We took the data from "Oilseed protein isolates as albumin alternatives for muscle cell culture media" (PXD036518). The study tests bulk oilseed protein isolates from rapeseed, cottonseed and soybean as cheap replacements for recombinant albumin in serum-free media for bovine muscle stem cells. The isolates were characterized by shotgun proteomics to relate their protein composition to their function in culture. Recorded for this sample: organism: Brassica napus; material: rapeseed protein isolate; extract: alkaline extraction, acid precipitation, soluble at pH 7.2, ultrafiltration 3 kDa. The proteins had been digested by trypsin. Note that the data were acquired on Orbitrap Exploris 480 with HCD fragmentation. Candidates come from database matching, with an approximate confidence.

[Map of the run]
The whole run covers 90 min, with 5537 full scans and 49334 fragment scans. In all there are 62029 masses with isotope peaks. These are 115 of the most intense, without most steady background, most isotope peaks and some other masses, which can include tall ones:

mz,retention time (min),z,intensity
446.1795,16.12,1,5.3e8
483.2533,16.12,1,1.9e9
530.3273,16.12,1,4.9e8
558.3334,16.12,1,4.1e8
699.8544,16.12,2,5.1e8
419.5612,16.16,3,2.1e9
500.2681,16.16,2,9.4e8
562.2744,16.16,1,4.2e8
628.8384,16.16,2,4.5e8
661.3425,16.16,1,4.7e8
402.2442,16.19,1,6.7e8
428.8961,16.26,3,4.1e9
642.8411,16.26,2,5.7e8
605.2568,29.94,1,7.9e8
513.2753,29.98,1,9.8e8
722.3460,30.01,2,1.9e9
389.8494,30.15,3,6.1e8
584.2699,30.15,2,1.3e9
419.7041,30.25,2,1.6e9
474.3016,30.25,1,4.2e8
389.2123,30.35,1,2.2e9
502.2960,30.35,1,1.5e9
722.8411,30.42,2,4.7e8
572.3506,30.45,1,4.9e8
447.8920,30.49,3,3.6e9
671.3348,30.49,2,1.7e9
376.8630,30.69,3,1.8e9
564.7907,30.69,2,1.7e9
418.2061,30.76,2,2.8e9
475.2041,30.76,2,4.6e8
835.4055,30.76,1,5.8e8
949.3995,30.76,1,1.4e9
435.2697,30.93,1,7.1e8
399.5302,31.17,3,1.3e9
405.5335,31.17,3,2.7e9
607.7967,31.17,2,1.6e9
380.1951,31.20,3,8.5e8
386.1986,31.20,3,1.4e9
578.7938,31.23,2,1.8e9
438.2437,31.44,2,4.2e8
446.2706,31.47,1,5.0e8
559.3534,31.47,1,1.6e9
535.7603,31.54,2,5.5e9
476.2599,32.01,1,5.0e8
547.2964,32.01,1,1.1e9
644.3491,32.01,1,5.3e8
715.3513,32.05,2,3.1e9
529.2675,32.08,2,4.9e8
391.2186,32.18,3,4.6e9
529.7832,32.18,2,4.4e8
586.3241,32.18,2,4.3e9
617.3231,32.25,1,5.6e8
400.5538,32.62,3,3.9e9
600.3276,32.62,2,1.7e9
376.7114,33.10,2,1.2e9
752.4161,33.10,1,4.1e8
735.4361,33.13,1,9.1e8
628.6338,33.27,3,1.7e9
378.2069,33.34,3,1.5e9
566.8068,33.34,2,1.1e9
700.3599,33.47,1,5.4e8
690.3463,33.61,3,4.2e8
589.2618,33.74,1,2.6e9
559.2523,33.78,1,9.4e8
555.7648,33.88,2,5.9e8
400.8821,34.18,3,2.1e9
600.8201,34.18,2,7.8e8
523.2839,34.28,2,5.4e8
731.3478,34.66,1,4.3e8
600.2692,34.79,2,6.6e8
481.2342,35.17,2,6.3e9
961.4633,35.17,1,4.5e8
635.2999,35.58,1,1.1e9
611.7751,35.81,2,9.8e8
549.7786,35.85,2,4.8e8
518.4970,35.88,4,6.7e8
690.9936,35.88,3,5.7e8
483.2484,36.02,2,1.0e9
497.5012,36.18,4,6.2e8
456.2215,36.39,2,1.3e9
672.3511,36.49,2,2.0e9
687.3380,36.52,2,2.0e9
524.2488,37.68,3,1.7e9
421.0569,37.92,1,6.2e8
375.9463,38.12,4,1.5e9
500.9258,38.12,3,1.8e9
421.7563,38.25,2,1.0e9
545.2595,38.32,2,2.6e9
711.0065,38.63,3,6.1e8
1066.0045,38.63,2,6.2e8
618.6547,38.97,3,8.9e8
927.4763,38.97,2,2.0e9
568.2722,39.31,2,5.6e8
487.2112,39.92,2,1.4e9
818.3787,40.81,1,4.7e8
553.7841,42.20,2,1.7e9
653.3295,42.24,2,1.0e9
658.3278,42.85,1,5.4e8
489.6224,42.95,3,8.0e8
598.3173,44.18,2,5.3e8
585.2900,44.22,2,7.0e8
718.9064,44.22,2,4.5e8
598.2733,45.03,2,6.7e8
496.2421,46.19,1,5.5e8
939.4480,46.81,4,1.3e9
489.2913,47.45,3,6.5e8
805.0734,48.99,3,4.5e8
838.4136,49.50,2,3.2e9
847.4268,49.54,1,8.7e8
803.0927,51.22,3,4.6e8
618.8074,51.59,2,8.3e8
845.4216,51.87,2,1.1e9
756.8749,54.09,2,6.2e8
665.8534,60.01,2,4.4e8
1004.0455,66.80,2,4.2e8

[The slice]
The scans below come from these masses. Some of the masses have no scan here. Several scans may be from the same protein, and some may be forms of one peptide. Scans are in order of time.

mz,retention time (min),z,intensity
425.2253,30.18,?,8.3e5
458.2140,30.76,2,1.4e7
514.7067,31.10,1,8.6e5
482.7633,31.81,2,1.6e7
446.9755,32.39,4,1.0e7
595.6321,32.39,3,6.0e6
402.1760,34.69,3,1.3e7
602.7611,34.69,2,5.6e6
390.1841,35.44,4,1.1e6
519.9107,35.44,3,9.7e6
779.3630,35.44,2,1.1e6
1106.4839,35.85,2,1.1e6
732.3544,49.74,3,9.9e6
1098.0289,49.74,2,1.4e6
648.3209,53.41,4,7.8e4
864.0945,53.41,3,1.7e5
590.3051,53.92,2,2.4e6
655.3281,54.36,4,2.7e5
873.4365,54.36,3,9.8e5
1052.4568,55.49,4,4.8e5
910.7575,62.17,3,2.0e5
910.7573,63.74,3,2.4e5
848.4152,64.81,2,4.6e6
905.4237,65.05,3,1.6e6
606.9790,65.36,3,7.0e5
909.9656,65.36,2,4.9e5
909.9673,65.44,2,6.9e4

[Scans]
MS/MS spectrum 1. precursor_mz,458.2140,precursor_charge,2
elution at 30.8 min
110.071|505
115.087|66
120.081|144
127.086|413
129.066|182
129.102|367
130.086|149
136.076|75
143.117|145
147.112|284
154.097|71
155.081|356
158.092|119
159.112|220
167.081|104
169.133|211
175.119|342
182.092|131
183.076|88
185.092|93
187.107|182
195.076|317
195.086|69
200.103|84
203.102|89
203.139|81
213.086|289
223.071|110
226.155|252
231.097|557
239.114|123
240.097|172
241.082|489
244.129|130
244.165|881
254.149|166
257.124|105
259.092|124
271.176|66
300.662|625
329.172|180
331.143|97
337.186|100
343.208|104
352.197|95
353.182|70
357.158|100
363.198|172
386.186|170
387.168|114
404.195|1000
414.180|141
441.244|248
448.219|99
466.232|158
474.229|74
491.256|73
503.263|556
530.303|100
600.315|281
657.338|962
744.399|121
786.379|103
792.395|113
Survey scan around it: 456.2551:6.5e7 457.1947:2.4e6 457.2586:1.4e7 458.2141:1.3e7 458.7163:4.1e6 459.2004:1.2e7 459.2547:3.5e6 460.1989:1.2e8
Likeliest peptide: EEGPVC[Carbamidomethyl]PK (almost certain)
Protein: thioglucosidase (HID58_043531, A0ABQ8BI90)
Fragment matches: 127.09 [internal GP-CO], 129.10 [y1-H2O], 130.09 [y1-NH3], 147.11 [y1], 155.08 [internal GP], 226.16 [y2-H2O], 231.10 [a2], 241.08 [b2-H2O], 244.17 [y2], 254.15 [internal GPV], 259.09 [b2], 300.66 [y5(2+)], 329.17 [y6(2+)], 357.16 [internal PVC[Carbamidomethyl]], 386.19 [y3-H2O], 387.17 [y3-NH3], 404.20 [y3], 414.18 [internal GPVC[Carbamidomethyl]], 503.26 [y4], 600.32 [y5], 657.34 [y6], 786.38 [y7]

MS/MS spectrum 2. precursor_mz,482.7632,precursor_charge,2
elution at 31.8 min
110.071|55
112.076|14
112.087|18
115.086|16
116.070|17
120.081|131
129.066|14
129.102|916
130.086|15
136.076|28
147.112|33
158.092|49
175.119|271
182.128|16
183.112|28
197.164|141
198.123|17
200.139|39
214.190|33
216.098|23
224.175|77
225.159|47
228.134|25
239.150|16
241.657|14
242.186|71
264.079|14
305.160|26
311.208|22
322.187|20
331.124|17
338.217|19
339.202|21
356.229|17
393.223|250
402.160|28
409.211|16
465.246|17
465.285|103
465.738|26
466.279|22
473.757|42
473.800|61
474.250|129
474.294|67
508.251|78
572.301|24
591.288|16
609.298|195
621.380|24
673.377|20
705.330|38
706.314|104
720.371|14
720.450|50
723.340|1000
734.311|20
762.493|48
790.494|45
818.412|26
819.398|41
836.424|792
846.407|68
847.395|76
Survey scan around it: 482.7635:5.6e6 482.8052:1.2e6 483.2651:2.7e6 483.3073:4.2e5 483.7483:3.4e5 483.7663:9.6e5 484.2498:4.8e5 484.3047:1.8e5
Likeliest peptide: KLNTDAFR (almost certain)
Protein: thioglucosidase (HID58_043531, A0ABQ8BI90)
Fragment matches: 112.09 [R-NH3 immonium], 120.08 [F immonium], 158.09 [y1-NH3], 175.12 [y1], 200.14 [internal LN-CO], 214.19 [a2], 216.10 [internal NT], 224.18 [b2-H2O], 225.16 [b2-NH3], 228.13 [internal LN], 242.19 [b2], 305.16 [y2-NH3], 322.19 [y2], 331.12 [internal NTD], 338.22 [b3-H2O], 339.20 [b3-NH3], 356.23 [b3], 393.22 [y3], 402.16 [internal NTDA], 473.76 [precursor-H2O(2+)], 474.25 [precursor-NH3(2+)], 508.25 [y4], 572.30 [b5], 591.29 [y5-H2O], 609.30 [y5], 705.33 [y6-H2O], 706.31 [y6-NH3], 723.34 [y6], 818.41 [y7-H2O], 819.40 [y7-NH3], 836.42 [y7]

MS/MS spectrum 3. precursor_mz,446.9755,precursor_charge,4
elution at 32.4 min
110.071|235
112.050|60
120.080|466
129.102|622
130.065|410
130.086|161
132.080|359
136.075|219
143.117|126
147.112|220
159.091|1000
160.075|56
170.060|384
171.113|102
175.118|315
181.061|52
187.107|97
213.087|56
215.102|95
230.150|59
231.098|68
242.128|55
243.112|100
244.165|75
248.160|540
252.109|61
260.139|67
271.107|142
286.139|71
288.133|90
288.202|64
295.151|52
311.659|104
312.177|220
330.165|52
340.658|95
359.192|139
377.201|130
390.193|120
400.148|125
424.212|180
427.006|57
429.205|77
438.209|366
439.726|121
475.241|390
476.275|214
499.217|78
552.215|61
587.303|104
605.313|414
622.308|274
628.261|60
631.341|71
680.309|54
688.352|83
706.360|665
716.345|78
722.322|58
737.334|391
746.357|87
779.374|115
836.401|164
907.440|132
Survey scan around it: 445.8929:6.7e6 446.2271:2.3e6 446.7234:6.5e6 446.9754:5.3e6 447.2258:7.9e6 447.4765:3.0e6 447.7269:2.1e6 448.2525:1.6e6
Likeliest peptide: VKNHNADVAVDFYHR (almost certain)
Protein: thioglucosidase (HID58_043531, A0ABQ8BI90)
Fragment matches: 110.07 [H immonium], 120.08 [F immonium], 136.08 [Y immonium], 175.12 [y1], 286.14 [internal ADV], 295.15 [y2-NH3], 311.66 [y4(2+)], 312.18 [y2], 390.19 [b7(2+)], 439.73 [b8(2+)], 475.24 [y3], 622.31 [y4], 737.33 [y5], 779.37 [b7], 836.40 [y6], 907.44 [y7]

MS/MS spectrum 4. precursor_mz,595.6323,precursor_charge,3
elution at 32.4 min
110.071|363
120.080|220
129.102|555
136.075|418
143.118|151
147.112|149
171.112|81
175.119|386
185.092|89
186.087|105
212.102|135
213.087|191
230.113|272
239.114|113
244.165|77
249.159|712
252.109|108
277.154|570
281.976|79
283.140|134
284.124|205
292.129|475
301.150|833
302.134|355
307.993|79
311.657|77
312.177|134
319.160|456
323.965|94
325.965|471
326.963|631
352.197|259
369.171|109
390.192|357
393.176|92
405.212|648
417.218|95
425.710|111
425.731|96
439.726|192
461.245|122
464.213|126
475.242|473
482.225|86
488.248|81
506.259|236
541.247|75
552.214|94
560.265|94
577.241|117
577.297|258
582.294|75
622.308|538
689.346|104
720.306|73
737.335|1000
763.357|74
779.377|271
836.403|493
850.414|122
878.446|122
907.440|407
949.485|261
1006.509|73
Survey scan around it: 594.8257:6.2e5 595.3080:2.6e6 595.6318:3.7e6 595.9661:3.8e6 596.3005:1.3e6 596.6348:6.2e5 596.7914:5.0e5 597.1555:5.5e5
The same neutral mass as scan 3, at another charge and at about the same time. Shared peaks include scan 3's y1, y2, y3, y4, y4(2+), y5, y6 and y7.
Likeliest peptide: VKNHNADVAVDFYHR (almost certain)
Protein: thioglucosidase (HID58_043531, A0ABQ8BI90)
Fragment matches: 110.07 [H immonium], 120.08 [F immonium], 136.08 [Y immonium], 175.12 [y1], 311.66 [y4(2+)], 312.18 [y2], 369.17 [y5(2+)], 390.19 [b7(2+)], 439.73 [b8(2+)], 475.24 [y3], 582.29 [b11(2+)], 622.31 [y4], 720.31 [y5-NH3], 737.34 [y5], 779.38 [b7], 836.40 [y6], 878.45 [b8], 907.44 [y7], 949.49 [b9], 1006.51 [y8]

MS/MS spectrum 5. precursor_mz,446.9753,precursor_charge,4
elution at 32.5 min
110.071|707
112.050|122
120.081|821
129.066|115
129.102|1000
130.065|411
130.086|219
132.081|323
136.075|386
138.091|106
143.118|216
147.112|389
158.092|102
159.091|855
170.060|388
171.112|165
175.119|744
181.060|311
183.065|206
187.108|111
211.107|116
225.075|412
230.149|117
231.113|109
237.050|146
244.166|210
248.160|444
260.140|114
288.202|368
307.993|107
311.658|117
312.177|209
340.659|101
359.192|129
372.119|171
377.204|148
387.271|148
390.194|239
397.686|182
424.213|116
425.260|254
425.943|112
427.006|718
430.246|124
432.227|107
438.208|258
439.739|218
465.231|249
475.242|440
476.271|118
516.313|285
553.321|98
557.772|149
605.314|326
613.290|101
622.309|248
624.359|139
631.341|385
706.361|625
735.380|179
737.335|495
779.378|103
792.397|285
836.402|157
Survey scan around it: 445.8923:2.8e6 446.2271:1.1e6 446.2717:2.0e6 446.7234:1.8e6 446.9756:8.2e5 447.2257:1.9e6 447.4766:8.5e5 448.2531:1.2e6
The same precursor as scan 3 and at about the same time. Recurring here: that scan's b7(2+), y1, y2, y3, y4, y4(2+), y5 and y6.
Likeliest peptide: VKNHNADVAVDFYHR (almost certain)
Protein: thioglucosidase (HID58_043531, A0ABQ8BI90)
Fragment matches: 110.07 [H immonium], 120.08 [F immonium], 136.08 [Y immonium], 158.09 [y1-NH3], 175.12 [y1], 311.66 [y4(2+)], 312.18 [y2], 390.19 [b7(2+)], 475.24 [y3], 622.31 [y4], 737.34 [y5], 779.38 [b7], 836.40 [y6]

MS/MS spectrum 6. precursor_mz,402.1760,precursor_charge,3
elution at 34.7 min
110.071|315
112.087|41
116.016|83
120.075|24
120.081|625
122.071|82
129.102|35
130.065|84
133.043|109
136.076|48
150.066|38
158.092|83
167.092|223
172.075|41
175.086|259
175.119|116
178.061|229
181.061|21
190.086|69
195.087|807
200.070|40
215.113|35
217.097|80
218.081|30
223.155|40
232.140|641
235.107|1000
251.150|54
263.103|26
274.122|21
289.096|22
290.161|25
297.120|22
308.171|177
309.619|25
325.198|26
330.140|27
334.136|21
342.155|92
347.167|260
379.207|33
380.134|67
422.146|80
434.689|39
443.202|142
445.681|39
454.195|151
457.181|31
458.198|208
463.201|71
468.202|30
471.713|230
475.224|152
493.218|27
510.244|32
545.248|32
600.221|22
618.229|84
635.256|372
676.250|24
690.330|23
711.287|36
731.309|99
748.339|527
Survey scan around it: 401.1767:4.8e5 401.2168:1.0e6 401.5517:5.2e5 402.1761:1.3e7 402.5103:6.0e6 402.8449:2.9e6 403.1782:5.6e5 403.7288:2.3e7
Likeliest peptide: DFGHLC[Carbamidomethyl]QDGR (almost certain)
Protein: thioglucosidase (HID58_043531, A0ABQ8BI90)
Fragment matches: 110.07 [H immonium], 112.09 [R-NH3 immonium], 120.08 [F immonium], 133.04 [C(cam) immonium], 158.09 [y1-NH3], 167.09 [internal GH-CO], 175.12 [y1], 195.09 [internal GH], 215.11 [y2-NH3], 223.16 [internal HL-CO], 232.14 [y2], 235.11 [a2], 251.15 [internal HL], 263.10 [b2], 274.12 [internal LC[Carbamidomethyl]], 289.10 [internal C[Carbamidomethyl]Q], 308.17 [internal GHL], 309.62 [y5-NH3(2+)], 330.14 [y3-NH3], 342.16 [internal FGH], 347.17 [y3], 434.69 [y7-NH3(2+)], 443.20 [y7(2+)], 457.18 [b4], 458.20 [y4-NH3], 463.20 [y8-NH3(2+)], 468.20 [internal GHLC[Carbamidomethyl]], 471.71 [y8(2+)], 475.22 [y4], 545.25 [y9(2+)], 618.23 [y5-NH3], 635.26 [y5], 731.31 [y6-NH3], 748.34 [y6]

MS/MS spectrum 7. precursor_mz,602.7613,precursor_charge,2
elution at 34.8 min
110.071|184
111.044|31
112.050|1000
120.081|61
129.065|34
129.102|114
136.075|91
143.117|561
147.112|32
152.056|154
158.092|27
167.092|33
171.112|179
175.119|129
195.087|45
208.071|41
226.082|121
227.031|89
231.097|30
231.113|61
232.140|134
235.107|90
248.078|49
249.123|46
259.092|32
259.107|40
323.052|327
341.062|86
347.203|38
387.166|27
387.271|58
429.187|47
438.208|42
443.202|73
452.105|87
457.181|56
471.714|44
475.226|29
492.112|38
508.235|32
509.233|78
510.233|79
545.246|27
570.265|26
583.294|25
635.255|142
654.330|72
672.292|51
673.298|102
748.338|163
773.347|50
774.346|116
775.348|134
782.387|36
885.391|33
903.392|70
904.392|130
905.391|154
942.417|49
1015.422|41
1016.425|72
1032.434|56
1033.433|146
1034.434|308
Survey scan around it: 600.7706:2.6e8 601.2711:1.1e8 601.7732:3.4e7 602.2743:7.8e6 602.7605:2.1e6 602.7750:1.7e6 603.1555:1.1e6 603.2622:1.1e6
The same neutral mass as scan 6, in a different charge state and at about the same time. Recurring here: that scan's y1, y2, y4, y5, y6, y7(2+), y8(2+) and y9(2+).
Likeliest peptide: DFGHLC[Carbamidomethyl]QDGR (almost certain)
Protein: thioglucosidase (HID58_043531, A0ABQ8BI90)
Fragment matches: 110.07 [H immonium], 120.08 [F immonium], 158.09 [y1-NH3], 175.12 [y1], 232.14 [y2], 235.11 [a2], 429.19 [a4], 443.20 [y7(2+)], 457.18 [b4], 471.71 [y8(2+)], 475.23 [y4], 545.25 [y9(2+)], 570.27 [b5], 635.26 [y5], 748.34 [y6], 885.39 [y7], 942.42 [y8]

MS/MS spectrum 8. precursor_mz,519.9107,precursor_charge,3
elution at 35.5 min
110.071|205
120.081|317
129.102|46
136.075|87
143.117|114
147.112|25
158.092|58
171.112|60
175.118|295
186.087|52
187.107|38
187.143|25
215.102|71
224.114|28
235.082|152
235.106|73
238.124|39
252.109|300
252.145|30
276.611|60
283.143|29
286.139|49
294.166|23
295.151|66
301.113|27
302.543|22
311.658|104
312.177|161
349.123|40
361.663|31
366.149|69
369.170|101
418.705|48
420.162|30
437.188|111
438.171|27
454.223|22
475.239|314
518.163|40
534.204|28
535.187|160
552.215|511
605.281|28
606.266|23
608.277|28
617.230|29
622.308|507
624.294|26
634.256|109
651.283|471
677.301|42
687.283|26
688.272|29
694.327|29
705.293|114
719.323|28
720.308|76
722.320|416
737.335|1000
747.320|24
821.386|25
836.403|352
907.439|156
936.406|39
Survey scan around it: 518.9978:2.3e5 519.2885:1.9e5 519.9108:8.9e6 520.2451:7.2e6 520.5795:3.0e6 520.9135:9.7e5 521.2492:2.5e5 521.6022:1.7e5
Compared with scan 5, the neutral mass is about 227.16 Da lighter. Shared peaks include that scan's y1, y2, y3, y4, y4(2+), y5 and y6. Moved by the same mass, divided by the ion's charge: scan 5's b7 to 552.22 (b5 here), b7(2+) to 276.61 (b5(2+) here).
Likeliest peptide: NHNADVAVDFYHR (almost certain)
Protein: thioglucosidase (HID58_043531, A0ABQ8BI90)
Fragment matches: 110.07 [H immonium], 120.08 [F immonium], 136.08 [Y immonium], 143.12 [internal VA-CO], 158.09 [y1-NH3], 171.11 [internal VA], 175.12 [y1], 186.09 [internal NA], 187.11 [internal DV-CO], 215.10 [internal DV], 224.11 [a2], 235.08 [b2-NH3], 238.12 [y3(2+)], 252.11 [b2], 276.61 [b5(2+)], 286.14 [internal ADV], 294.17 [y2-H2O], 295.15 [y2-NH3], 301.11 [internal NAD], 311.66 [y4(2+)], 312.18 [y2], 349.12 [b3-NH3], 361.66 [b7(2+)], 366.15 [b3], 369.17 [y5(2+)], 418.71 [y6(2+)], 420.16 [b4-NH3], 437.19 [b4], 438.17 [internal HNAD], 454.22 [y7(2+)], 475.24 [y3], 534.20 [b5-H2O], 535.19 [b5-NH3], 552.22 [b5], 605.28 [y4-NH3], 622.31 [y4], 634.26 [b6-NH3], 651.28 [b6], 694.33 [a7], 705.29 [b7-NH3], 719.32 [y5-H2O], 720.31 [y5-NH3], 722.32 [b7], 737.34 [y5], 821.39 [b8], 836.40 [y6], 907.44 [y7], 936.41 [b9]

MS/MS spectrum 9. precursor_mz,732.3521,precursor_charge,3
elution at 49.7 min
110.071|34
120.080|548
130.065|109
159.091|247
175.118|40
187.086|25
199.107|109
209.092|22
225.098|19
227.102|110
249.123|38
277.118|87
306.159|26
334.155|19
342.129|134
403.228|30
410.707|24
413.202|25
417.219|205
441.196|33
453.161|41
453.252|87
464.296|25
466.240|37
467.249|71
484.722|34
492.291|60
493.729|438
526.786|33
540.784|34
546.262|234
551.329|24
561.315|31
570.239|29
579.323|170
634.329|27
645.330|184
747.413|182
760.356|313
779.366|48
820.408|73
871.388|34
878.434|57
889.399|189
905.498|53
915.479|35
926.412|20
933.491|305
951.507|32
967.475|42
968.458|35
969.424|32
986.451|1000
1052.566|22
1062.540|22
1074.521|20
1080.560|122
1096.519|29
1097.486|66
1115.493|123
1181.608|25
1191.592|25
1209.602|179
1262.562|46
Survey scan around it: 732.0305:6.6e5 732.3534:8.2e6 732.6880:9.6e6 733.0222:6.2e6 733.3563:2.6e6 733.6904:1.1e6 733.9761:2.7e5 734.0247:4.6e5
Likeliest peptide: IGIAHSPAWFEPEDVEGGQR (almost certain)
Protein: thioglucosidase (HID58_043531, A0ABQ8BI90)
Fragment matches: 110.07 [H immonium], 120.08 [F immonium], 159.09 [W immonium], 175.12 [y1], 199.11 [internal EP-CO], 209.09 [internal EP-H2O], 225.10 [internal HS], 227.10 [internal EP], 249.12 [internal FE-CO], 277.12 [internal FE], 306.16 [internal WF-CO], 334.16 [internal WF], 342.13 [internal PED], 417.22 [y4], 441.20 [internal PEDV], 464.30 [a5], 467.25 [b9(2+)], 484.72 [y9-H2O(2+)], 492.29 [b5], 493.73 [y9(2+)], 540.78 [b10(2+)], 546.26 [y5], 551.33 [a6], 561.32 [b6-H2O], 570.24 [internal PEDVE], 579.32 [b6], 645.33 [y6], 747.41 [b8], 760.36 [y7], 871.39 [y8-H2O], 889.40 [y8], 905.50 [a9], 915.48 [b9-H2O], 933.49 [b9], 969.42 [y9-NH3], 986.45 [y9], 1052.57 [a10], 1062.54 [b10-H2O], 1080.56 [b10], 1097.49 [y10-H2O], 1115.49 [y10], 1181.61 [a11], 1191.59 [b11-H2O], 1209.60 [b11], 1262.56 [y11]

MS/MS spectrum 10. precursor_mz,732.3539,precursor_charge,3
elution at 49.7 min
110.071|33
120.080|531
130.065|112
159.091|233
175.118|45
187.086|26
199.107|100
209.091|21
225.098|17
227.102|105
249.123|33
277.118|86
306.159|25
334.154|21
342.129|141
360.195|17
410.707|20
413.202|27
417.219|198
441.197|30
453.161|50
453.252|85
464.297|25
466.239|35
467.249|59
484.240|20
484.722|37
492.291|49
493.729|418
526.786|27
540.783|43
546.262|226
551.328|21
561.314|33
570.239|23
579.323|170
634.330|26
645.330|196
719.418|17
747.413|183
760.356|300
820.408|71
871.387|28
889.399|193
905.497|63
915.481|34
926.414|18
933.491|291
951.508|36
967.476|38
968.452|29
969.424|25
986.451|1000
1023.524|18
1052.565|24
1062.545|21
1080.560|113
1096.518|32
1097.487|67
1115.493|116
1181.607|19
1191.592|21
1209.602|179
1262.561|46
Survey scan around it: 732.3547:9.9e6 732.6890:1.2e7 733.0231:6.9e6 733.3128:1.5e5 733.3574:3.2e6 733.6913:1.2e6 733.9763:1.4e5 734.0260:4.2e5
Same precursor as scan 9 and at about the same time. Shared peaks include that scan's y5, y6, y7, y8, y9, y9(2+), y10 and y11.
Likeliest peptide: IGIAHSPAWFEPEDVEGGQR (almost certain)
Protein: thioglucosidase (HID58_043531, A0ABQ8BI90)
Fragment matches: 110.07 [H immonium], 120.08 [F immonium], 159.09 [W immonium], 175.12 [y1], 199.11 [internal EP-CO], 209.09 [internal EP-H2O], 225.10 [internal HS], 227.10 [internal EP], 249.12 [internal FE-CO], 277.12 [internal FE], 306.16 [internal WF-CO], 334.15 [internal WF], 342.13 [internal PED], 360.20 [y3], 417.22 [y4], 441.20 [internal PEDV], 464.30 [a5], 467.25 [b9(2+)], 484.72 [y9-H2O(2+)], 492.29 [b5], 493.73 [y9(2+)], 540.78 [b10(2+)], 546.26 [y5], 551.33 [a6], 561.31 [b6-H2O], 570.24 [internal PEDVE], 579.32 [b6], 645.33 [y6], 719.42 [a8], 747.41 [b8], 760.36 [y7], 871.39 [y8-H2O], 889.40 [y8], 905.50 [a9], 915.48 [b9-H2O], 933.49 [b9], 969.42 [y9-NH3], 986.45 [y9], 1052.57 [a10], 1062.55 [b10-H2O], 1080.56 [b10], 1097.49 [y10-H2O], 1115.49 [y10], 1181.61 [a11], 1191.59 [b11-H2O], 1209.60 [b11], 1262.56 [y11]

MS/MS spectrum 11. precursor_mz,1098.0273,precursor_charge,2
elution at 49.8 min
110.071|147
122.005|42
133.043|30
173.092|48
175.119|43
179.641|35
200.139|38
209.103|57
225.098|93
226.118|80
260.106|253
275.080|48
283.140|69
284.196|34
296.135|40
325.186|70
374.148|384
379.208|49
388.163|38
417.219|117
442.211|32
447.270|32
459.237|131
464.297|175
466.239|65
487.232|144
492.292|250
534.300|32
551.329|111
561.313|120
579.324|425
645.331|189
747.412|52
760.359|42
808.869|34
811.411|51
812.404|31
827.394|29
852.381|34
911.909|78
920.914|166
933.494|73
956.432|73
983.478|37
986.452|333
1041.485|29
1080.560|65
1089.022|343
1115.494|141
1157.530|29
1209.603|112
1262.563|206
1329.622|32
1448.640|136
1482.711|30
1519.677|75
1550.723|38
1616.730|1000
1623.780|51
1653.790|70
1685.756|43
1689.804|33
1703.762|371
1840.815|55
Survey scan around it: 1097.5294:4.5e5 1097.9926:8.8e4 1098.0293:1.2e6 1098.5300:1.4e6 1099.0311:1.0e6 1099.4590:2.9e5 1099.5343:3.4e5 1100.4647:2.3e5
Same neutral mass as scan 10, in a different charge state and at about the same time. The peaks in common include that scan's b11, y1, y4, y6, y7, y9, y10 and y11.
Likeliest peptide: IGIAHSPAWFEPEDVEGGQR (almost certain)
Protein: thioglucosidase (HID58_043531, A0ABQ8BI90)
Fragment matches: 110.07 [H immonium], 175.12 [y1], 209.10 [internal AH], 225.10 [internal HS], 284.20 [b3], 296.14 [internal AHS], 379.21 [internal GIAH], 417.22 [y4], 442.21 [internal SPAW], 464.30 [a5], 492.29 [b5], 551.33 [a6], 561.31 [b6-H2O], 579.32 [b6], 645.33 [y6], 747.41 [b8], 760.36 [y7], 808.87 [y14(2+)], 852.38 [y15(2+)], 911.91 [y16-H2O(2+)], 920.91 [y16(2+)], 933.49 [b9], 956.43 [y17(2+)], 986.45 [y9], 1041.49 [y19(2+)], 1080.56 [b10], 1089.02 [precursor-H2O(2+)], 1115.49 [y10], 1209.60 [b11], 1262.56 [y11], 1448.64 [y12], 1519.68 [y13], 1550.72 [b14], 1616.73 [y14], 1685.76 [y15-H2O], 1703.76 [y15], 1840.82 [y16]

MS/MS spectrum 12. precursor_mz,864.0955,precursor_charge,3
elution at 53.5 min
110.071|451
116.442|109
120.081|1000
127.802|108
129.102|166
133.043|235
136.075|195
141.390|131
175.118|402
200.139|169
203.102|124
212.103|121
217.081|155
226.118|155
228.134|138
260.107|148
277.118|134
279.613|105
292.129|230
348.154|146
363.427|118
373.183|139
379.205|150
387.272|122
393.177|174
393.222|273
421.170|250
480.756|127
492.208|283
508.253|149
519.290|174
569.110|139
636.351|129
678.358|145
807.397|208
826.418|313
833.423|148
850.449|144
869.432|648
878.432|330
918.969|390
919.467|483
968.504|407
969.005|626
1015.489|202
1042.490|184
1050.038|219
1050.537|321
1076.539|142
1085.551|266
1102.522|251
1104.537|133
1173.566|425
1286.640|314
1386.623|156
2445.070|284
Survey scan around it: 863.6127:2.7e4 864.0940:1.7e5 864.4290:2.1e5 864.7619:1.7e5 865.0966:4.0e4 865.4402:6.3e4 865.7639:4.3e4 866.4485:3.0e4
Likeliest peptide: SGFEAYVVSHNLLASHAEAVDAFR (almost certain)
Protein: a variant or close relative of thioglucosidase (HID58_043531, A0ABQ8BI90)
Fragment matches: 110.07 [H immonium], 120.08 [F immonium], 136.08 [Y immonium], 175.12 [y1], 200.14 [internal NL-CO], 228.13 [internal NL], 277.12 [internal FE], 292.13 [b3], 348.15 [internal FEA], 393.18 [a4], 393.22 [y3], 421.17 [b4], 492.21 [b5], 508.25 [y4], 678.36 [y6], 807.40 [y7], 869.43 [y16(2+)], 878.43 [y8], 918.97 [y17(2+)], 919.47 [y17(2+) iso1], 968.50 [y18(2+)], 969.01 [y18(2+) iso1], 1015.49 [y9], 1050.04 [y19(2+)], 1050.54 [y19(2+) iso1], 1076.54 [y20-H2O(2+)], 1085.55 [y20(2+)], 1102.52 [y10], 1173.57 [y11], 1286.64 [y12]

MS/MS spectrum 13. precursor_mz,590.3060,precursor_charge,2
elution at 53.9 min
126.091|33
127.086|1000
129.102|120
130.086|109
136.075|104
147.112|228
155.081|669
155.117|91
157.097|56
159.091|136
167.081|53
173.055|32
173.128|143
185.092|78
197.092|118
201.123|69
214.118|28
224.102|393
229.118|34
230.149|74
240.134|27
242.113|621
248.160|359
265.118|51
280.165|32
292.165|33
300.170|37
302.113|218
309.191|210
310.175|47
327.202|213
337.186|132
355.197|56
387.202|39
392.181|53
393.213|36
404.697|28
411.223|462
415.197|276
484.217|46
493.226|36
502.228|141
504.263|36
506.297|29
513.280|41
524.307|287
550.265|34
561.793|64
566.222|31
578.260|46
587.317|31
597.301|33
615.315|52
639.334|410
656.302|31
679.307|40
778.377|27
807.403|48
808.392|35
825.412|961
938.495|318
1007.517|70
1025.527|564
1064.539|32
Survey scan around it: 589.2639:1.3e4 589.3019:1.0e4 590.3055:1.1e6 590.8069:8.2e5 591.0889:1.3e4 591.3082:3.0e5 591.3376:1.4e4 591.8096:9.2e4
Likeliest peptide: GPSLWDLYTK (about even); alternatively GPSLWDIYTK (about even)
The sequence fits with Ile and with Leu.
Protein: thioglucosidase (HID58_043531, A0ABQ8BI90)
Fragment matches, taking the likeliest candidate: 127.09 [a2], 129.10 [y1-H2O], 130.09 [y1-NH3], 136.08 [Y immonium], 147.11 [y1], 155.08 [b2], 157.10 [internal PS-CO], 159.09 [W immonium], 167.08 [internal PS-H2O], 173.13 [internal SL-CO], 185.09 [internal PS], 201.12 [internal SL], 214.12 [a3], 224.10 [b3-H2O], 229.12 [internal DL], 230.15 [y2-H2O], 242.11 [b3], 248.16 [y2], 265.12 [internal YT], 300.17 [internal LW], 302.11 [internal WD], 327.20 [a4], 337.19 [b4-H2O], 355.20 [b4], 387.20 [internal SLW], 392.18 [internal DLY], 393.21 [y3-H2O], 404.70 [y6-NH3(2+)], 411.22 [y3], 415.20 [internal LWD], 493.23 [internal DLYT], 502.23 [internal SLWD], 504.26 [y8-H2O(2+)], 506.30 [y4-H2O], 524.31 [y4], 561.79 [y9(2+)], 578.26 [internal WDLY], 639.33 [y5], 656.30 [b6], 807.40 [y6-H2O], 808.39 [y6-NH3], 825.41 [y6], 938.50 [y7], 1007.52 [y8-H2O], 1025.53 [y8]

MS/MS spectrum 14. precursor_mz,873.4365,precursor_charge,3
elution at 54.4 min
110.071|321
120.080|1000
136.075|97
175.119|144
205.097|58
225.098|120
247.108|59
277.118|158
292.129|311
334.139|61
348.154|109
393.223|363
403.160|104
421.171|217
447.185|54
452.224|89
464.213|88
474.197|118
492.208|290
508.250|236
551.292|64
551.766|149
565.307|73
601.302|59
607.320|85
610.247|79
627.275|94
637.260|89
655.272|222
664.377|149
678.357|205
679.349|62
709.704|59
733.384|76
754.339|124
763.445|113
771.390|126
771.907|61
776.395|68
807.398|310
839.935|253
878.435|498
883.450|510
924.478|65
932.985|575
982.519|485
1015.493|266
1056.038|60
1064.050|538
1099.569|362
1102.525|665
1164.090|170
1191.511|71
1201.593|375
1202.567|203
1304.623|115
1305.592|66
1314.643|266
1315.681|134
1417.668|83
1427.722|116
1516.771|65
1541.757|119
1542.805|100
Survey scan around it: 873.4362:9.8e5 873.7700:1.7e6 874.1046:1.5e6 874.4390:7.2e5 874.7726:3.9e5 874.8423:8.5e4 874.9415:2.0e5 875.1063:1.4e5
Likeliest peptide: SGFEAYVVSHNLLVSHAEAVDAFR (almost certain)
Protein: thioglucosidase (HID58_043531, A0ABQ8BI90)
Fragment matches: 110.07 [H immonium], 120.08 [F immonium], 136.08 [Y immonium], 175.12 [y1], 205.10 [internal GF], 225.10 [internal SH], 277.12 [internal FE], 292.13 [b3], 334.14 [internal GFE], 348.15 [internal FEA], 393.22 [y3], 403.16 [b4-H2O], 421.17 [b4], 452.22 [internal SHNL], 464.21 [a5], 474.20 [b5-H2O], 492.21 [b5], 508.25 [y4], 551.77 [y10(2+)], 601.30 [y11(2+)], 607.32 [y5], 627.28 [a6], 637.26 [b6-H2O], 655.27 [b6], 678.36 [y6], 754.34 [b7], 776.40 [y21(3+)], 807.40 [y7], 839.94 [y15(2+)], 878.44 [y8], 883.45 [y16(2+)], 924.48 [y17-NH3(2+)], 932.99 [y17(2+)], 982.52 [y18(2+)], 1015.49 [y9], 1056.04 [b20(2+)], 1064.05 [y19(2+)], 1099.57 [y20(2+)], 1102.53 [y10], 1164.09 [y21(2+)], 1201.59 [y11], 1304.62 [b12], 1516.77 [b14]

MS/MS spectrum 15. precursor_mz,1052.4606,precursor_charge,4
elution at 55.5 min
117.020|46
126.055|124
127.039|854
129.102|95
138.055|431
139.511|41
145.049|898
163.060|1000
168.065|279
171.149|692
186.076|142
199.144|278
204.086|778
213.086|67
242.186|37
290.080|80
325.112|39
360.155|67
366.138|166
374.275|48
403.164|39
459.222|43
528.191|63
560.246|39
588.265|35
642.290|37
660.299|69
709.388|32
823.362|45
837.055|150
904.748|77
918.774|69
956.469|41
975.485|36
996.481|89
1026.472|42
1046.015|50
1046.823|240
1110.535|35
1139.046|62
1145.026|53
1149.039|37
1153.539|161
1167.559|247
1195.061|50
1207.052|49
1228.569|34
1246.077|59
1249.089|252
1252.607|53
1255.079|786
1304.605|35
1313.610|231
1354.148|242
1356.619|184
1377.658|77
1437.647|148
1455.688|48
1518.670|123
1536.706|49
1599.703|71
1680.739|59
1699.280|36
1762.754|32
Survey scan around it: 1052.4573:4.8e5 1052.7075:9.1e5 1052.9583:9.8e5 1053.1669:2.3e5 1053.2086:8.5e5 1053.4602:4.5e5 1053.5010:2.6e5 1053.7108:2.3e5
Likeliest peptide: VVPDFVEYAN[Glycan:HexNAc2Hex8]FTFHEYGDKVK (highly likely)
Protein: thioglucosidase (HID58_043531, A0ABQ8BI90)
Fragment matches: 129.10 [y1-H2O], 138.06 [ox HexNAc fragment], 168.07 [ox HexNAc-2H2O], 171.15 [a2], 186.08 [ox HexNAc-H2O], 199.14 [b2], 204.09 [ox HexNAc], 360.16 [internal PDF], 366.14 [ox HexHexNAc], 374.28 [y3], 459.22 [internal VPDF], 528.19 [ox Hex2HexNAc], 588.27 [internal PDFVE], 709.39 [y6], 975.49 [y8], 1145.03 [y19-NH3(2+)], 1153.54 [y19(2+)], 1252.61 [Y0(2+)], 1354.15 [Y1(2+)], 1455.69 [Y2(2+)], 1536.71 [Y3(2+)]

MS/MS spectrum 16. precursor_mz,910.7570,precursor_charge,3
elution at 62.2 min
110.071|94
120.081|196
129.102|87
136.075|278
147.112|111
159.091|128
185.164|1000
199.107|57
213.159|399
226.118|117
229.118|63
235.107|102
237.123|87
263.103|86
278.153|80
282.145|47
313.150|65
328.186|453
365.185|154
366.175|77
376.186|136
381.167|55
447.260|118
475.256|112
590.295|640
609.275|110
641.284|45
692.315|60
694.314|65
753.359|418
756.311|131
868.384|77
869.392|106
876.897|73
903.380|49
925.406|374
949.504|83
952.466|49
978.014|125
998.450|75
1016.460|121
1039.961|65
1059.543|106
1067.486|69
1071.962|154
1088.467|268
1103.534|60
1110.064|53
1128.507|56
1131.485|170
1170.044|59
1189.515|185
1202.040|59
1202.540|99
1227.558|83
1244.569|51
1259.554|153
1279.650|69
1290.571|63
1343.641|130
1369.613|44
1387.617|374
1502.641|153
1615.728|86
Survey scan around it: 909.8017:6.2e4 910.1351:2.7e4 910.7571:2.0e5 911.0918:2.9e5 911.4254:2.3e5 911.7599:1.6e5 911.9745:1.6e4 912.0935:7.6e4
Likeliest peptide: VLDFIM[Oxidation]GWHLDPTTYGDYPQSMK (almost certain)
Protein: thioglucosidase (HID58_043531, A0ABQ8BI90)
Fragment matches: 110.07 [H immonium], 120.08 [F immonium], 129.10 [y1-H2O], 136.08 [Y immonium], 147.11 [y1], 159.09 [W immonium], 185.16 [a2], 199.11 [internal PT], 213.16 [b2], 226.12 [internal PQ], 229.12 [internal LD], 235.11 [internal DF-CO], 263.10 [internal DF], 278.15 [y2], 313.15 [internal PQS], 328.19 [b3], 365.19 [y3], 366.18 [internal HLD], 376.19 [internal LDF], 381.17 [internal GWH], 447.26 [a4], 475.26 [b4], 590.30 [y5], 694.31 [y12(2+)], 753.36 [y6], 868.38 [y7], 876.90 [y15(2+)], 925.41 [y8], 998.45 [y17(2+)], 1039.96 [y18-CH4SO(2+)], 1071.96 [y18(2+)], 1088.47 [y9], 1128.51 [y19(2+)], 1170.04 [y20-CH4SO(2+)], 1189.52 [y10], 1202.04 [y20(2+)], 1202.54 [y20(2+) iso1], 1227.56 [y21-CH4SO(2+)], 1259.55 [y21(2+)], 1279.65 [b11-CH4SO], 1290.57 [y11], 1343.64 [b11], 1369.61 [y12-H2O], 1387.62 [y12], 1502.64 [y13], 1615.73 [y14]

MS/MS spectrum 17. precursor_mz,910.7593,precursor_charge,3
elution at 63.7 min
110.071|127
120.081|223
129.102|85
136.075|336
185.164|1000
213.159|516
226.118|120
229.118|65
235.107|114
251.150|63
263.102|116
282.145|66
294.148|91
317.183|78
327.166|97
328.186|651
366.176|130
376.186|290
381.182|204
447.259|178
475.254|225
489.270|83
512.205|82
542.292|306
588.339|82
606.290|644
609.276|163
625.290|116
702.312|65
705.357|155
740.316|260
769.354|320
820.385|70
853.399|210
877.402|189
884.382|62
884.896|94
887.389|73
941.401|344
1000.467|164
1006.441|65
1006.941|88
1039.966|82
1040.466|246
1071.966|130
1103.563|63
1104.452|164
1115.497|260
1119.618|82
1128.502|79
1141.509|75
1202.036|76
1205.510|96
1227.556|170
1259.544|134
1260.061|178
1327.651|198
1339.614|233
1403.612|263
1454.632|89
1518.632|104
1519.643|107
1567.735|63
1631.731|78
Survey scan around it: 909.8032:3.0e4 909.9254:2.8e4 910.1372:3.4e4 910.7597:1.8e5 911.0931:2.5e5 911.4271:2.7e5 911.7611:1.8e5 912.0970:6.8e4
Same precursor as scan 16, but 2 min later. A modification may sit on another residue here, which would move the fragments between the two sites. Recurring here: scan 16's b2, b3, b4, y18(2+), y19(2+), y20(2+) and y21(2+).
Likeliest peptide: VLDFIMGWHLDPTTYGDYPQSM[Oxidation]K (almost certain)
Protein: thioglucosidase (HID58_043531, A0ABQ8BI90)
Fragment matches: 110.07 [H immonium], 120.08 [F immonium], 129.10 [y1-H2O], 136.08 [Y immonium], 185.16 [a2], 213.16 [b2], 226.12 [internal PQ], 229.12 [internal LD], 235.11 [internal DF-CO], 251.15 [internal HL], 263.10 [internal DF], 294.15 [y2], 317.18 [y3-CH4SO], 328.19 [b3], 366.18 [internal HLD], 376.19 [internal LDF], 381.18 [y3], 447.26 [a4], 475.25 [b4], 489.27 [internal LDFI], 512.21 [internal MGWH], 542.29 [y5-CH4SO], 588.34 [b5], 606.29 [y5], 702.31 [y12(2+)], 705.36 [y6-CH4SO], 769.35 [y6], 820.39 [y7-CH4SO], 877.40 [y8-CH4SO], 884.38 [y7], 884.90 [y15(2+)], 941.40 [y8], 1006.44 [y17(2+)], 1006.94 [y17(2+) iso1], 1039.97 [y18-CH4SO(2+)], 1040.47 [y9-CH4SO], 1071.97 [y18(2+)], 1128.50 [y19(2+)], 1141.51 [y10-CH4SO], 1202.04 [y20(2+)], 1205.51 [y10], 1227.56 [y21-CH4SO(2+)], 1259.54 [y21(2+)], 1327.65 [b11], 1339.61 [y12-CH4SO], 1403.61 [y12], 1454.63 [y13-CH4SO], 1518.63 [y13], 1519.64 [y13 iso1], 1567.74 [y14-CH4SO], 1631.73 [y14]

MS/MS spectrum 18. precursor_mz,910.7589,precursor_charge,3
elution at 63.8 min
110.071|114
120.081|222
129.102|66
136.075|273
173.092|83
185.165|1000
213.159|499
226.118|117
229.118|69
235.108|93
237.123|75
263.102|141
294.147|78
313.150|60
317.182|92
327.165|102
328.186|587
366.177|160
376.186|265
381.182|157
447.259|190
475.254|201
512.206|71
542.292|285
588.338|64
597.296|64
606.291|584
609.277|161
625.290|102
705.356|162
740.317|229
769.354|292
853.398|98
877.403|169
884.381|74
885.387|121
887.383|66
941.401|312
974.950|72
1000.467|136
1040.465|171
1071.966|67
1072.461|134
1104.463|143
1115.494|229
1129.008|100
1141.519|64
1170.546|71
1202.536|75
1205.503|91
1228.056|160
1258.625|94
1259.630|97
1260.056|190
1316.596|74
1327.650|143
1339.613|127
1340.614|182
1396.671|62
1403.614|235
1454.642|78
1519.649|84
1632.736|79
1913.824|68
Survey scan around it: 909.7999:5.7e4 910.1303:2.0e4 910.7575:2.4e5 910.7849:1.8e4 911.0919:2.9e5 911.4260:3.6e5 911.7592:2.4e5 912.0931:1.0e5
The same precursor as scan 17 and at about the same time. The peaks in common include that scan's y3, y5, y6, y7, y8, y10, y12 and y18(2+).
Likeliest peptide: VLDFIMGWHLDPTTYGDYPQSM[Oxidation]K (almost certain)
Protein: thioglucosidase (HID58_043531, A0ABQ8BI90)
Fragment matches: 110.07 [H immonium], 120.08 [F immonium], 129.10 [y1-H2O], 136.08 [Y immonium], 185.17 [a2], 213.16 [b2], 226.12 [internal PQ], 229.12 [internal LD], 235.11 [internal DF-CO], 263.10 [internal DF], 294.15 [y2], 313.15 [internal PQS], 317.18 [y3-CH4SO], 328.19 [b3], 366.18 [internal HLD], 376.19 [internal LDF], 381.18 [y3], 447.26 [a4], 475.25 [b4], 512.21 [internal MGWH], 542.29 [y5-CH4SO], 588.34 [b5], 606.29 [y5], 705.36 [y6-CH4SO], 769.35 [y6], 877.40 [y8-CH4SO], 884.38 [y7], 941.40 [y8], 1040.47 [y9-CH4SO], 1071.97 [y18(2+)], 1072.46 [y18(2+) iso1], 1104.46 [y9], 1141.52 [y10-CH4SO], 1205.50 [y10], 1327.65 [b11], 1339.61 [y12-CH4SO], 1340.61 [y12-CH4SO iso1], 1403.61 [y12], 1454.64 [y13-CH4SO]

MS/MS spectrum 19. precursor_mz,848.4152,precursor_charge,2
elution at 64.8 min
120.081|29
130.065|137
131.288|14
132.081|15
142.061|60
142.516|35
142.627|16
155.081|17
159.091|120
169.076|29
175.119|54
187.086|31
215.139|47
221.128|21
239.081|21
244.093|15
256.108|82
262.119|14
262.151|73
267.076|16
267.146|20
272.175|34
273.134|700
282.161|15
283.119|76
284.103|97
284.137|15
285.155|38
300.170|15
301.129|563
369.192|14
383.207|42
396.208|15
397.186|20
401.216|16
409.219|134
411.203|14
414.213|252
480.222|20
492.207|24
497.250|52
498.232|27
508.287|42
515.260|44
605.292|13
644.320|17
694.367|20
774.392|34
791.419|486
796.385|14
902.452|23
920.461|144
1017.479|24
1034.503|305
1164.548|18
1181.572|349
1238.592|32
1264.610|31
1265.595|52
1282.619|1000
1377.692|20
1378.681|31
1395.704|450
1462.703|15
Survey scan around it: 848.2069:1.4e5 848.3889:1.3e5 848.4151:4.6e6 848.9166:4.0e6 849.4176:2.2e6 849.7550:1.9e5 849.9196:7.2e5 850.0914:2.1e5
Likeliest peptide: NWITFNEPWVFSR (almost certain)
Protein: thioglucosidase (HID58_043531, A0ABQ8BI90)
Fragment matches: 120.08 [F immonium], 159.09 [W immonium], 175.12 [y1], 215.14 [internal IT], 244.09 [internal NE], 262.12 [internal FN], 262.15 [y2], 272.18 [internal WI-CO], 273.13 [a2], 283.12 [b2-H2O], 284.10 [b2-NH3], 284.14 [internal PW], 300.17 [internal WI], 301.13 [b2], 383.21 [internal PWV], 397.19 [b3-NH3], 401.22 [internal WIT], 409.22 [y3], 414.21 [b3], 492.21 [internal TFNE], 497.25 [b4-H2O], 498.23 [b4-NH3], 508.29 [y4], 515.26 [b4], 644.32 [b5-H2O], 694.37 [y5], 774.39 [y6-NH3], 791.42 [y6], 902.45 [y7-H2O], 920.46 [y7], 1017.48 [y8-NH3], 1034.50 [y8], 1164.55 [y9-NH3], 1181.57 [y9], 1264.61 [y10-H2O], 1265.60 [y10-NH3], 1282.62 [y10], 1377.69 [y11-H2O], 1378.68 [y11-NH3], 1395.70 [y11]

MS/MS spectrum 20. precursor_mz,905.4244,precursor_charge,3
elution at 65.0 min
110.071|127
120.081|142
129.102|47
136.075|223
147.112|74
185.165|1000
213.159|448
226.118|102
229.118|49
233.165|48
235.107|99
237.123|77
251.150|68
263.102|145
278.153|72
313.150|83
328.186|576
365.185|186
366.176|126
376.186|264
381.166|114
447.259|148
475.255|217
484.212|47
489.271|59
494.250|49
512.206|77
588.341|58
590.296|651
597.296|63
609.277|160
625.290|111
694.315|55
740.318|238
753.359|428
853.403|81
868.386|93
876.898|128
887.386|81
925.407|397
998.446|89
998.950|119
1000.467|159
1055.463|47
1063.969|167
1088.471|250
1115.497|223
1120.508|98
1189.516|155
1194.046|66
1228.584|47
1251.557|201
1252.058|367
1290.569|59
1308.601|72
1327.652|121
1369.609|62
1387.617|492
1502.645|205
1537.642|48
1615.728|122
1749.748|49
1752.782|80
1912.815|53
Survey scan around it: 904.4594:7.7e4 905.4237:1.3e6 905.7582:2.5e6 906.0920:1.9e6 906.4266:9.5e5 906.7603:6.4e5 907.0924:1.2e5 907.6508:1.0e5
Against scan 16, this peptide measures about 16.00 Da lighter. Shared peaks include that scan's y10, y11, y12, y12(2+), y13, y14, y15(2+) and y17(2+). Moved by the same mass, divided by the ion's charge: that scan's b11 to 1327.65, y18(2+) to 1063.97, y19(2+) to 1120.51, y20(2+) to 1194.05, y21(2+) to 1251.56.
Likeliest peptide: VLDFIMGWHLDPTTYGDYPQSMK (almost certain)
Protein: thioglucosidase (HID58_043531, A0ABQ8BI90)
Fragment matches: 110.07 [H immonium], 120.08 [F immonium], 129.10 [y1-H2O], 136.08 [Y immonium], 147.11 [y1], 185.17 [a2], 213.16 [b2], 226.12 [internal PQ], 229.12 [internal LD], 235.11 [internal DF-CO], 251.15 [internal HL], 263.10 [internal DF], 278.15 [y2], 313.15 [internal PQS], 328.19 [b3], 365.19 [y3], 366.18 [internal HLD], 376.19 [internal LDF], 381.17 [internal GWH], 447.26 [a4], 475.26 [b4], 489.27 [internal LDFI], 494.25 [internal GWHL], 512.21 [internal MGWH], 588.34 [b5], 590.30 [y5], 694.32 [y12(2+)], 753.36 [y6], 868.39 [y7], 876.90 [y15(2+)], 925.41 [y8], 998.45 [y17(2+)], 998.95 [y17(2+) iso1], 1055.46 [y18-NH3(2+)], 1063.97 [y18(2+)], 1088.47 [y9], 1120.51 [y19(2+)], 1189.52 [y10], 1194.05 [y20(2+)], 1251.56 [y21(2+)], 1252.06 [y21(2+) iso1], 1290.57 [y11], 1327.65 [b11], 1369.61 [y12-H2O], 1387.62 [y12], 1502.65 [y13], 1615.73 [y14], 1752.78 [y15]

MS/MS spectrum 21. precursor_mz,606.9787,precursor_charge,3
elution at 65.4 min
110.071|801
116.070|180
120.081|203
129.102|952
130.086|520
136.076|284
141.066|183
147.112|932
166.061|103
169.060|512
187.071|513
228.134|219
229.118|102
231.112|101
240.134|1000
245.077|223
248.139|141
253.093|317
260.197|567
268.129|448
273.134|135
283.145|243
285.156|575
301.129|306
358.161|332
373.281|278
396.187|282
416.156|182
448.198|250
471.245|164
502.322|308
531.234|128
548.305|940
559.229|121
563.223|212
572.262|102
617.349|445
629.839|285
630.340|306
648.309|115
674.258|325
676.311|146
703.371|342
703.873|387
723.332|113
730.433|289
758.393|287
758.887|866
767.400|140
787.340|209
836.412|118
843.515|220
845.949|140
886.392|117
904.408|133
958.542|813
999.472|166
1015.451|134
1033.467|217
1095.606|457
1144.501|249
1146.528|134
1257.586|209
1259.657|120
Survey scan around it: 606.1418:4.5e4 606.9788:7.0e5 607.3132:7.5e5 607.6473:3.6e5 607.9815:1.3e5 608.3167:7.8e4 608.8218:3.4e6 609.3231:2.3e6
Likeliest peptide: EGVQFYHDLIDELLK (almost certain)
Protein: thioglucosidase (HID58_043531, A0ABQ8BI90)
Fragment matches: 110.07 [H immonium], 120.08 [F immonium], 129.10 [y1-H2O], 130.09 [y1-NH3], 136.08 [Y immonium], 147.11 [y1], 169.06 [b2-H2O], 187.07 [b2], 228.13 [internal VQ], 229.12 [internal DL], 245.08 [internal DE], 253.09 [internal HD], 260.20 [y2], 268.13 [b3-H2O], 273.13 [internal YH-CO], 285.16 [internal GVQ], 301.13 [internal YH], 358.16 [internal IDE], 373.28 [y3], 396.19 [b4-H2O], 416.16 [internal YHD], 448.20 [internal FYH], 471.25 [internal LIDE], 502.32 [y4], 548.31 [y9(2+)], 563.22 [internal FYHD], 617.35 [y5], 629.84 [y10(2+)], 630.34 [y10(2+) iso1], 703.37 [y11(2+)], 703.87 [y11(2+) iso1], 730.43 [y6], 758.39 [y12-H2O(2+)], 758.89 [y12-NH3(2+)], 767.40 [y12(2+)], 843.52 [y7], 958.54 [y8], 1095.61 [y9]

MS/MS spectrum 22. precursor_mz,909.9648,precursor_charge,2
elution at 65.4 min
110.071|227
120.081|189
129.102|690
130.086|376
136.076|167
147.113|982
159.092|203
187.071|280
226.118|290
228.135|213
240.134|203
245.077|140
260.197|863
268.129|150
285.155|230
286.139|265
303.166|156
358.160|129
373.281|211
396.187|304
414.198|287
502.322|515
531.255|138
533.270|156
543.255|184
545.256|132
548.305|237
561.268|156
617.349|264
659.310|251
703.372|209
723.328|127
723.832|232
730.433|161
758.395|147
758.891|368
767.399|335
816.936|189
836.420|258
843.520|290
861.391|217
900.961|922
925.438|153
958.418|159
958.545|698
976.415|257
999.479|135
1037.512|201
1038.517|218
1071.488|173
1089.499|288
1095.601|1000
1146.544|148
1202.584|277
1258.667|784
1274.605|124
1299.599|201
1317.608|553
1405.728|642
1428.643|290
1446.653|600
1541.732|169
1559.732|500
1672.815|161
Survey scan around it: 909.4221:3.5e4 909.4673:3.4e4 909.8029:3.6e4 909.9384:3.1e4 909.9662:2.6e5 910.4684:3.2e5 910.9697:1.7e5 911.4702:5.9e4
The same neutral mass as scan 21, at another charge and at about the same time. The peaks in common include that scan's y5, y6, y7, y8, y9, y9(2+), y11(2+) and y12(2+).
Likeliest peptide: EGVQFYHDLIDELLK (almost certain)
Protein: thioglucosidase (HID58_043531, A0ABQ8BI90)
Fragment matches: 110.07 [H immonium], 120.08 [F immonium], 129.10 [y1-H2O], 130.09 [y1-NH3], 136.08 [Y immonium], 147.11 [y1], 187.07 [b2], 228.14 [internal VQ], 245.08 [internal DE], 260.20 [y2], 268.13 [b3-H2O], 285.16 [internal GVQ], 286.14 [b3], 358.16 [internal IDE], 373.28 [y3], 396.19 [b4-H2O], 414.20 [b4], 502.32 [y4], 533.27 [a5], 543.26 [b5-H2O], 545.26 [b9(2+)], 548.31 [y9(2+)], 561.27 [b5], 617.35 [y5], 659.31 [b11(2+)], 703.37 [y11(2+)], 723.83 [b12(2+)], 730.43 [y6], 758.40 [y12-H2O(2+)], 758.89 [y12-NH3(2+)], 767.40 [y12(2+)], 816.94 [y13(2+)], 843.52 [y7], 861.39 [b7], 900.96 [precursor-H2O(2+)], 958.55 [y8], 976.42 [b8], 1071.49 [b9-H2O], 1089.50 [b9], 1095.60 [y9], 1202.58 [b10], 1258.67 [y10], 1299.60 [b11-H2O], 1317.61 [b11], 1405.73 [y11], 1428.64 [b12-H2O], 1446.65 [b12], 1541.73 [b13-H2O], 1559.73 [b13], 1672.82 [b14]

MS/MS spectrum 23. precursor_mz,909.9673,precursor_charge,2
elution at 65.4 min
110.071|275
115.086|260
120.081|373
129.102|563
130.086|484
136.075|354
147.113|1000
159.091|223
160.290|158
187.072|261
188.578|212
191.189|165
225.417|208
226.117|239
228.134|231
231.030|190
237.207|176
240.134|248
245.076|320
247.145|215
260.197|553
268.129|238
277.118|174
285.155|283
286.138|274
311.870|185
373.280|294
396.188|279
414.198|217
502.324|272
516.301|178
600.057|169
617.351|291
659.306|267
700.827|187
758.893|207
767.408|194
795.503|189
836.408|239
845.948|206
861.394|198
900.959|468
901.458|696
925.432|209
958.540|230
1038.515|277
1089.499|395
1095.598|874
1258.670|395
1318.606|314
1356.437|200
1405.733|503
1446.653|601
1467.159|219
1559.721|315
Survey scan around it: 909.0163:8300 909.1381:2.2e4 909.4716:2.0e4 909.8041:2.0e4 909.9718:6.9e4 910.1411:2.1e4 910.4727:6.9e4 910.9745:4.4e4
The same precursor as scan 22 and at about the same time. The peaks in common include that scan's y3, y4, y5, y8, y9, y10, y11 and y12(2+).
Likeliest peptide: EGVQFYHDLIDELLK (almost certain)
Protein: thioglucosidase (HID58_043531, A0ABQ8BI90)
Fragment matches: 110.07 [H immonium], 120.08 [F immonium], 129.10 [y1-H2O], 130.09 [y1-NH3], 136.08 [Y immonium], 147.11 [y1], 187.07 [b2], 228.13 [internal VQ], 245.08 [internal DE], 260.20 [y2], 268.13 [b3-H2O], 285.16 [internal GVQ], 286.14 [b3], 373.28 [y3], 396.19 [b4-H2O], 414.20 [b4], 502.32 [y4], 617.35 [y5], 659.31 [b11(2+)], 758.89 [y12-NH3(2+)], 767.41 [y12(2+)], 861.39 [b7], 900.96 [precursor-H2O(2+)], 901.46 [precursor-NH3(2+)], 958.54 [y8], 1089.50 [b9], 1095.60 [y9], 1258.67 [y10], 1405.73 [y11], 1446.65 [b12], 1559.72 [b13]

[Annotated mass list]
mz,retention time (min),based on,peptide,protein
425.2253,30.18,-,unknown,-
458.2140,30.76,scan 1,EEGPVC[Carbamidomethyl]PK,thioglucosidase (A0ABQ8BI90)
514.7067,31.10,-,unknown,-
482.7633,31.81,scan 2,KLNTDAFR,thioglucosidase (A0ABQ8BI90)
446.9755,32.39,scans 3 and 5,VKNHNADVAVDFYHR,thioglucosidase (A0ABQ8BI90)
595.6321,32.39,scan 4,VKNHNADVAVDFYHR,thioglucosidase (A0ABQ8BI90)
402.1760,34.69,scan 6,DFGHLC[Carbamidomethyl]QDGR,thioglucosidase (A0ABQ8BI90)
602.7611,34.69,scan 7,DFGHLC[Carbamidomethyl]QDGR,thioglucosidase (A0ABQ8BI90)
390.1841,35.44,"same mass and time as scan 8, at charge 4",NHNADVAVDFYHR,thioglucosidase (A0ABQ8BI90)
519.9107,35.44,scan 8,NHNADVAVDFYHR,thioglucosidase (A0ABQ8BI90)
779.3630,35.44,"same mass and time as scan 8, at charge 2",NHNADVAVDFYHR,thioglucosidase (A0ABQ8BI90)
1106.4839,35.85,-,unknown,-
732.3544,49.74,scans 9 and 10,IGIAHSPAWFEPEDVEGGQR,thioglucosidase (A0ABQ8BI90)
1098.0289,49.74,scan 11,IGIAHSPAWFEPEDVEGGQR,thioglucosidase (A0ABQ8BI90)
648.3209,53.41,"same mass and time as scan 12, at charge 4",SGFEAYVVSHNLLASHAEAVDAFR,a variant or close relative of thioglucosidase (A0ABQ8BI90)
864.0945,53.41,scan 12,SGFEAYVVSHNLLASHAEAVDAFR,a variant or close relative of thioglucosidase (A0ABQ8BI90)
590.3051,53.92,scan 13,GPSLWDLYTK (I or L uncertain),thioglucosidase (A0ABQ8BI90)
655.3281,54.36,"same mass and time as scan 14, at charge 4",SGFEAYVVSHNLLVSHAEAVDAFR,thioglucosidase (A0ABQ8BI90)
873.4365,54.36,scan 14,SGFEAYVVSHNLLVSHAEAVDAFR,thioglucosidase (A0ABQ8BI90)
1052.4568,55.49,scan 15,VVPDFVEYAN[Glycan:HexNAc2Hex8]FTFHEYGDKVK,thioglucosidase (A0ABQ8BI90)
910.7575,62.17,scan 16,VLDFIM[Oxidation]GWHLDPTTYGDYPQSMK,thioglucosidase (A0ABQ8BI90)
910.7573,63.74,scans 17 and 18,VLDFIMGWHLDPTTYGDYPQSM[Oxidation]K,thioglucosidase (A0ABQ8BI90)
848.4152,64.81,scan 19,NWITFNEPWVFSR,thioglucosidase (A0ABQ8BI90)
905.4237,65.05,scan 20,VLDFIMGWHLDPTTYGDYPQSMK,thioglucosidase (A0ABQ8BI90)
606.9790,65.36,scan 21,EGVQFYHDLIDELLK,thioglucosidase (A0ABQ8BI90)
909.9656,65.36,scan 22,EGVQFYHDLIDELLK,thioglucosidase (A0ABQ8BI90)
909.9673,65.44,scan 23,EGVQFYHDLIDELLK,thioglucosidase (A0ABQ8BI90)

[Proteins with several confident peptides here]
- Scans 1, 2, 3, 4, 5, 6, 7, 8, 9, 10, 11, 12, 13, 14, 15, 16, 17, 18, 19, 20, 21, 22 and 23: 13 peptides of thioglucosidase (HID58_043531, A0ABQ8BI90) or of its close relatives.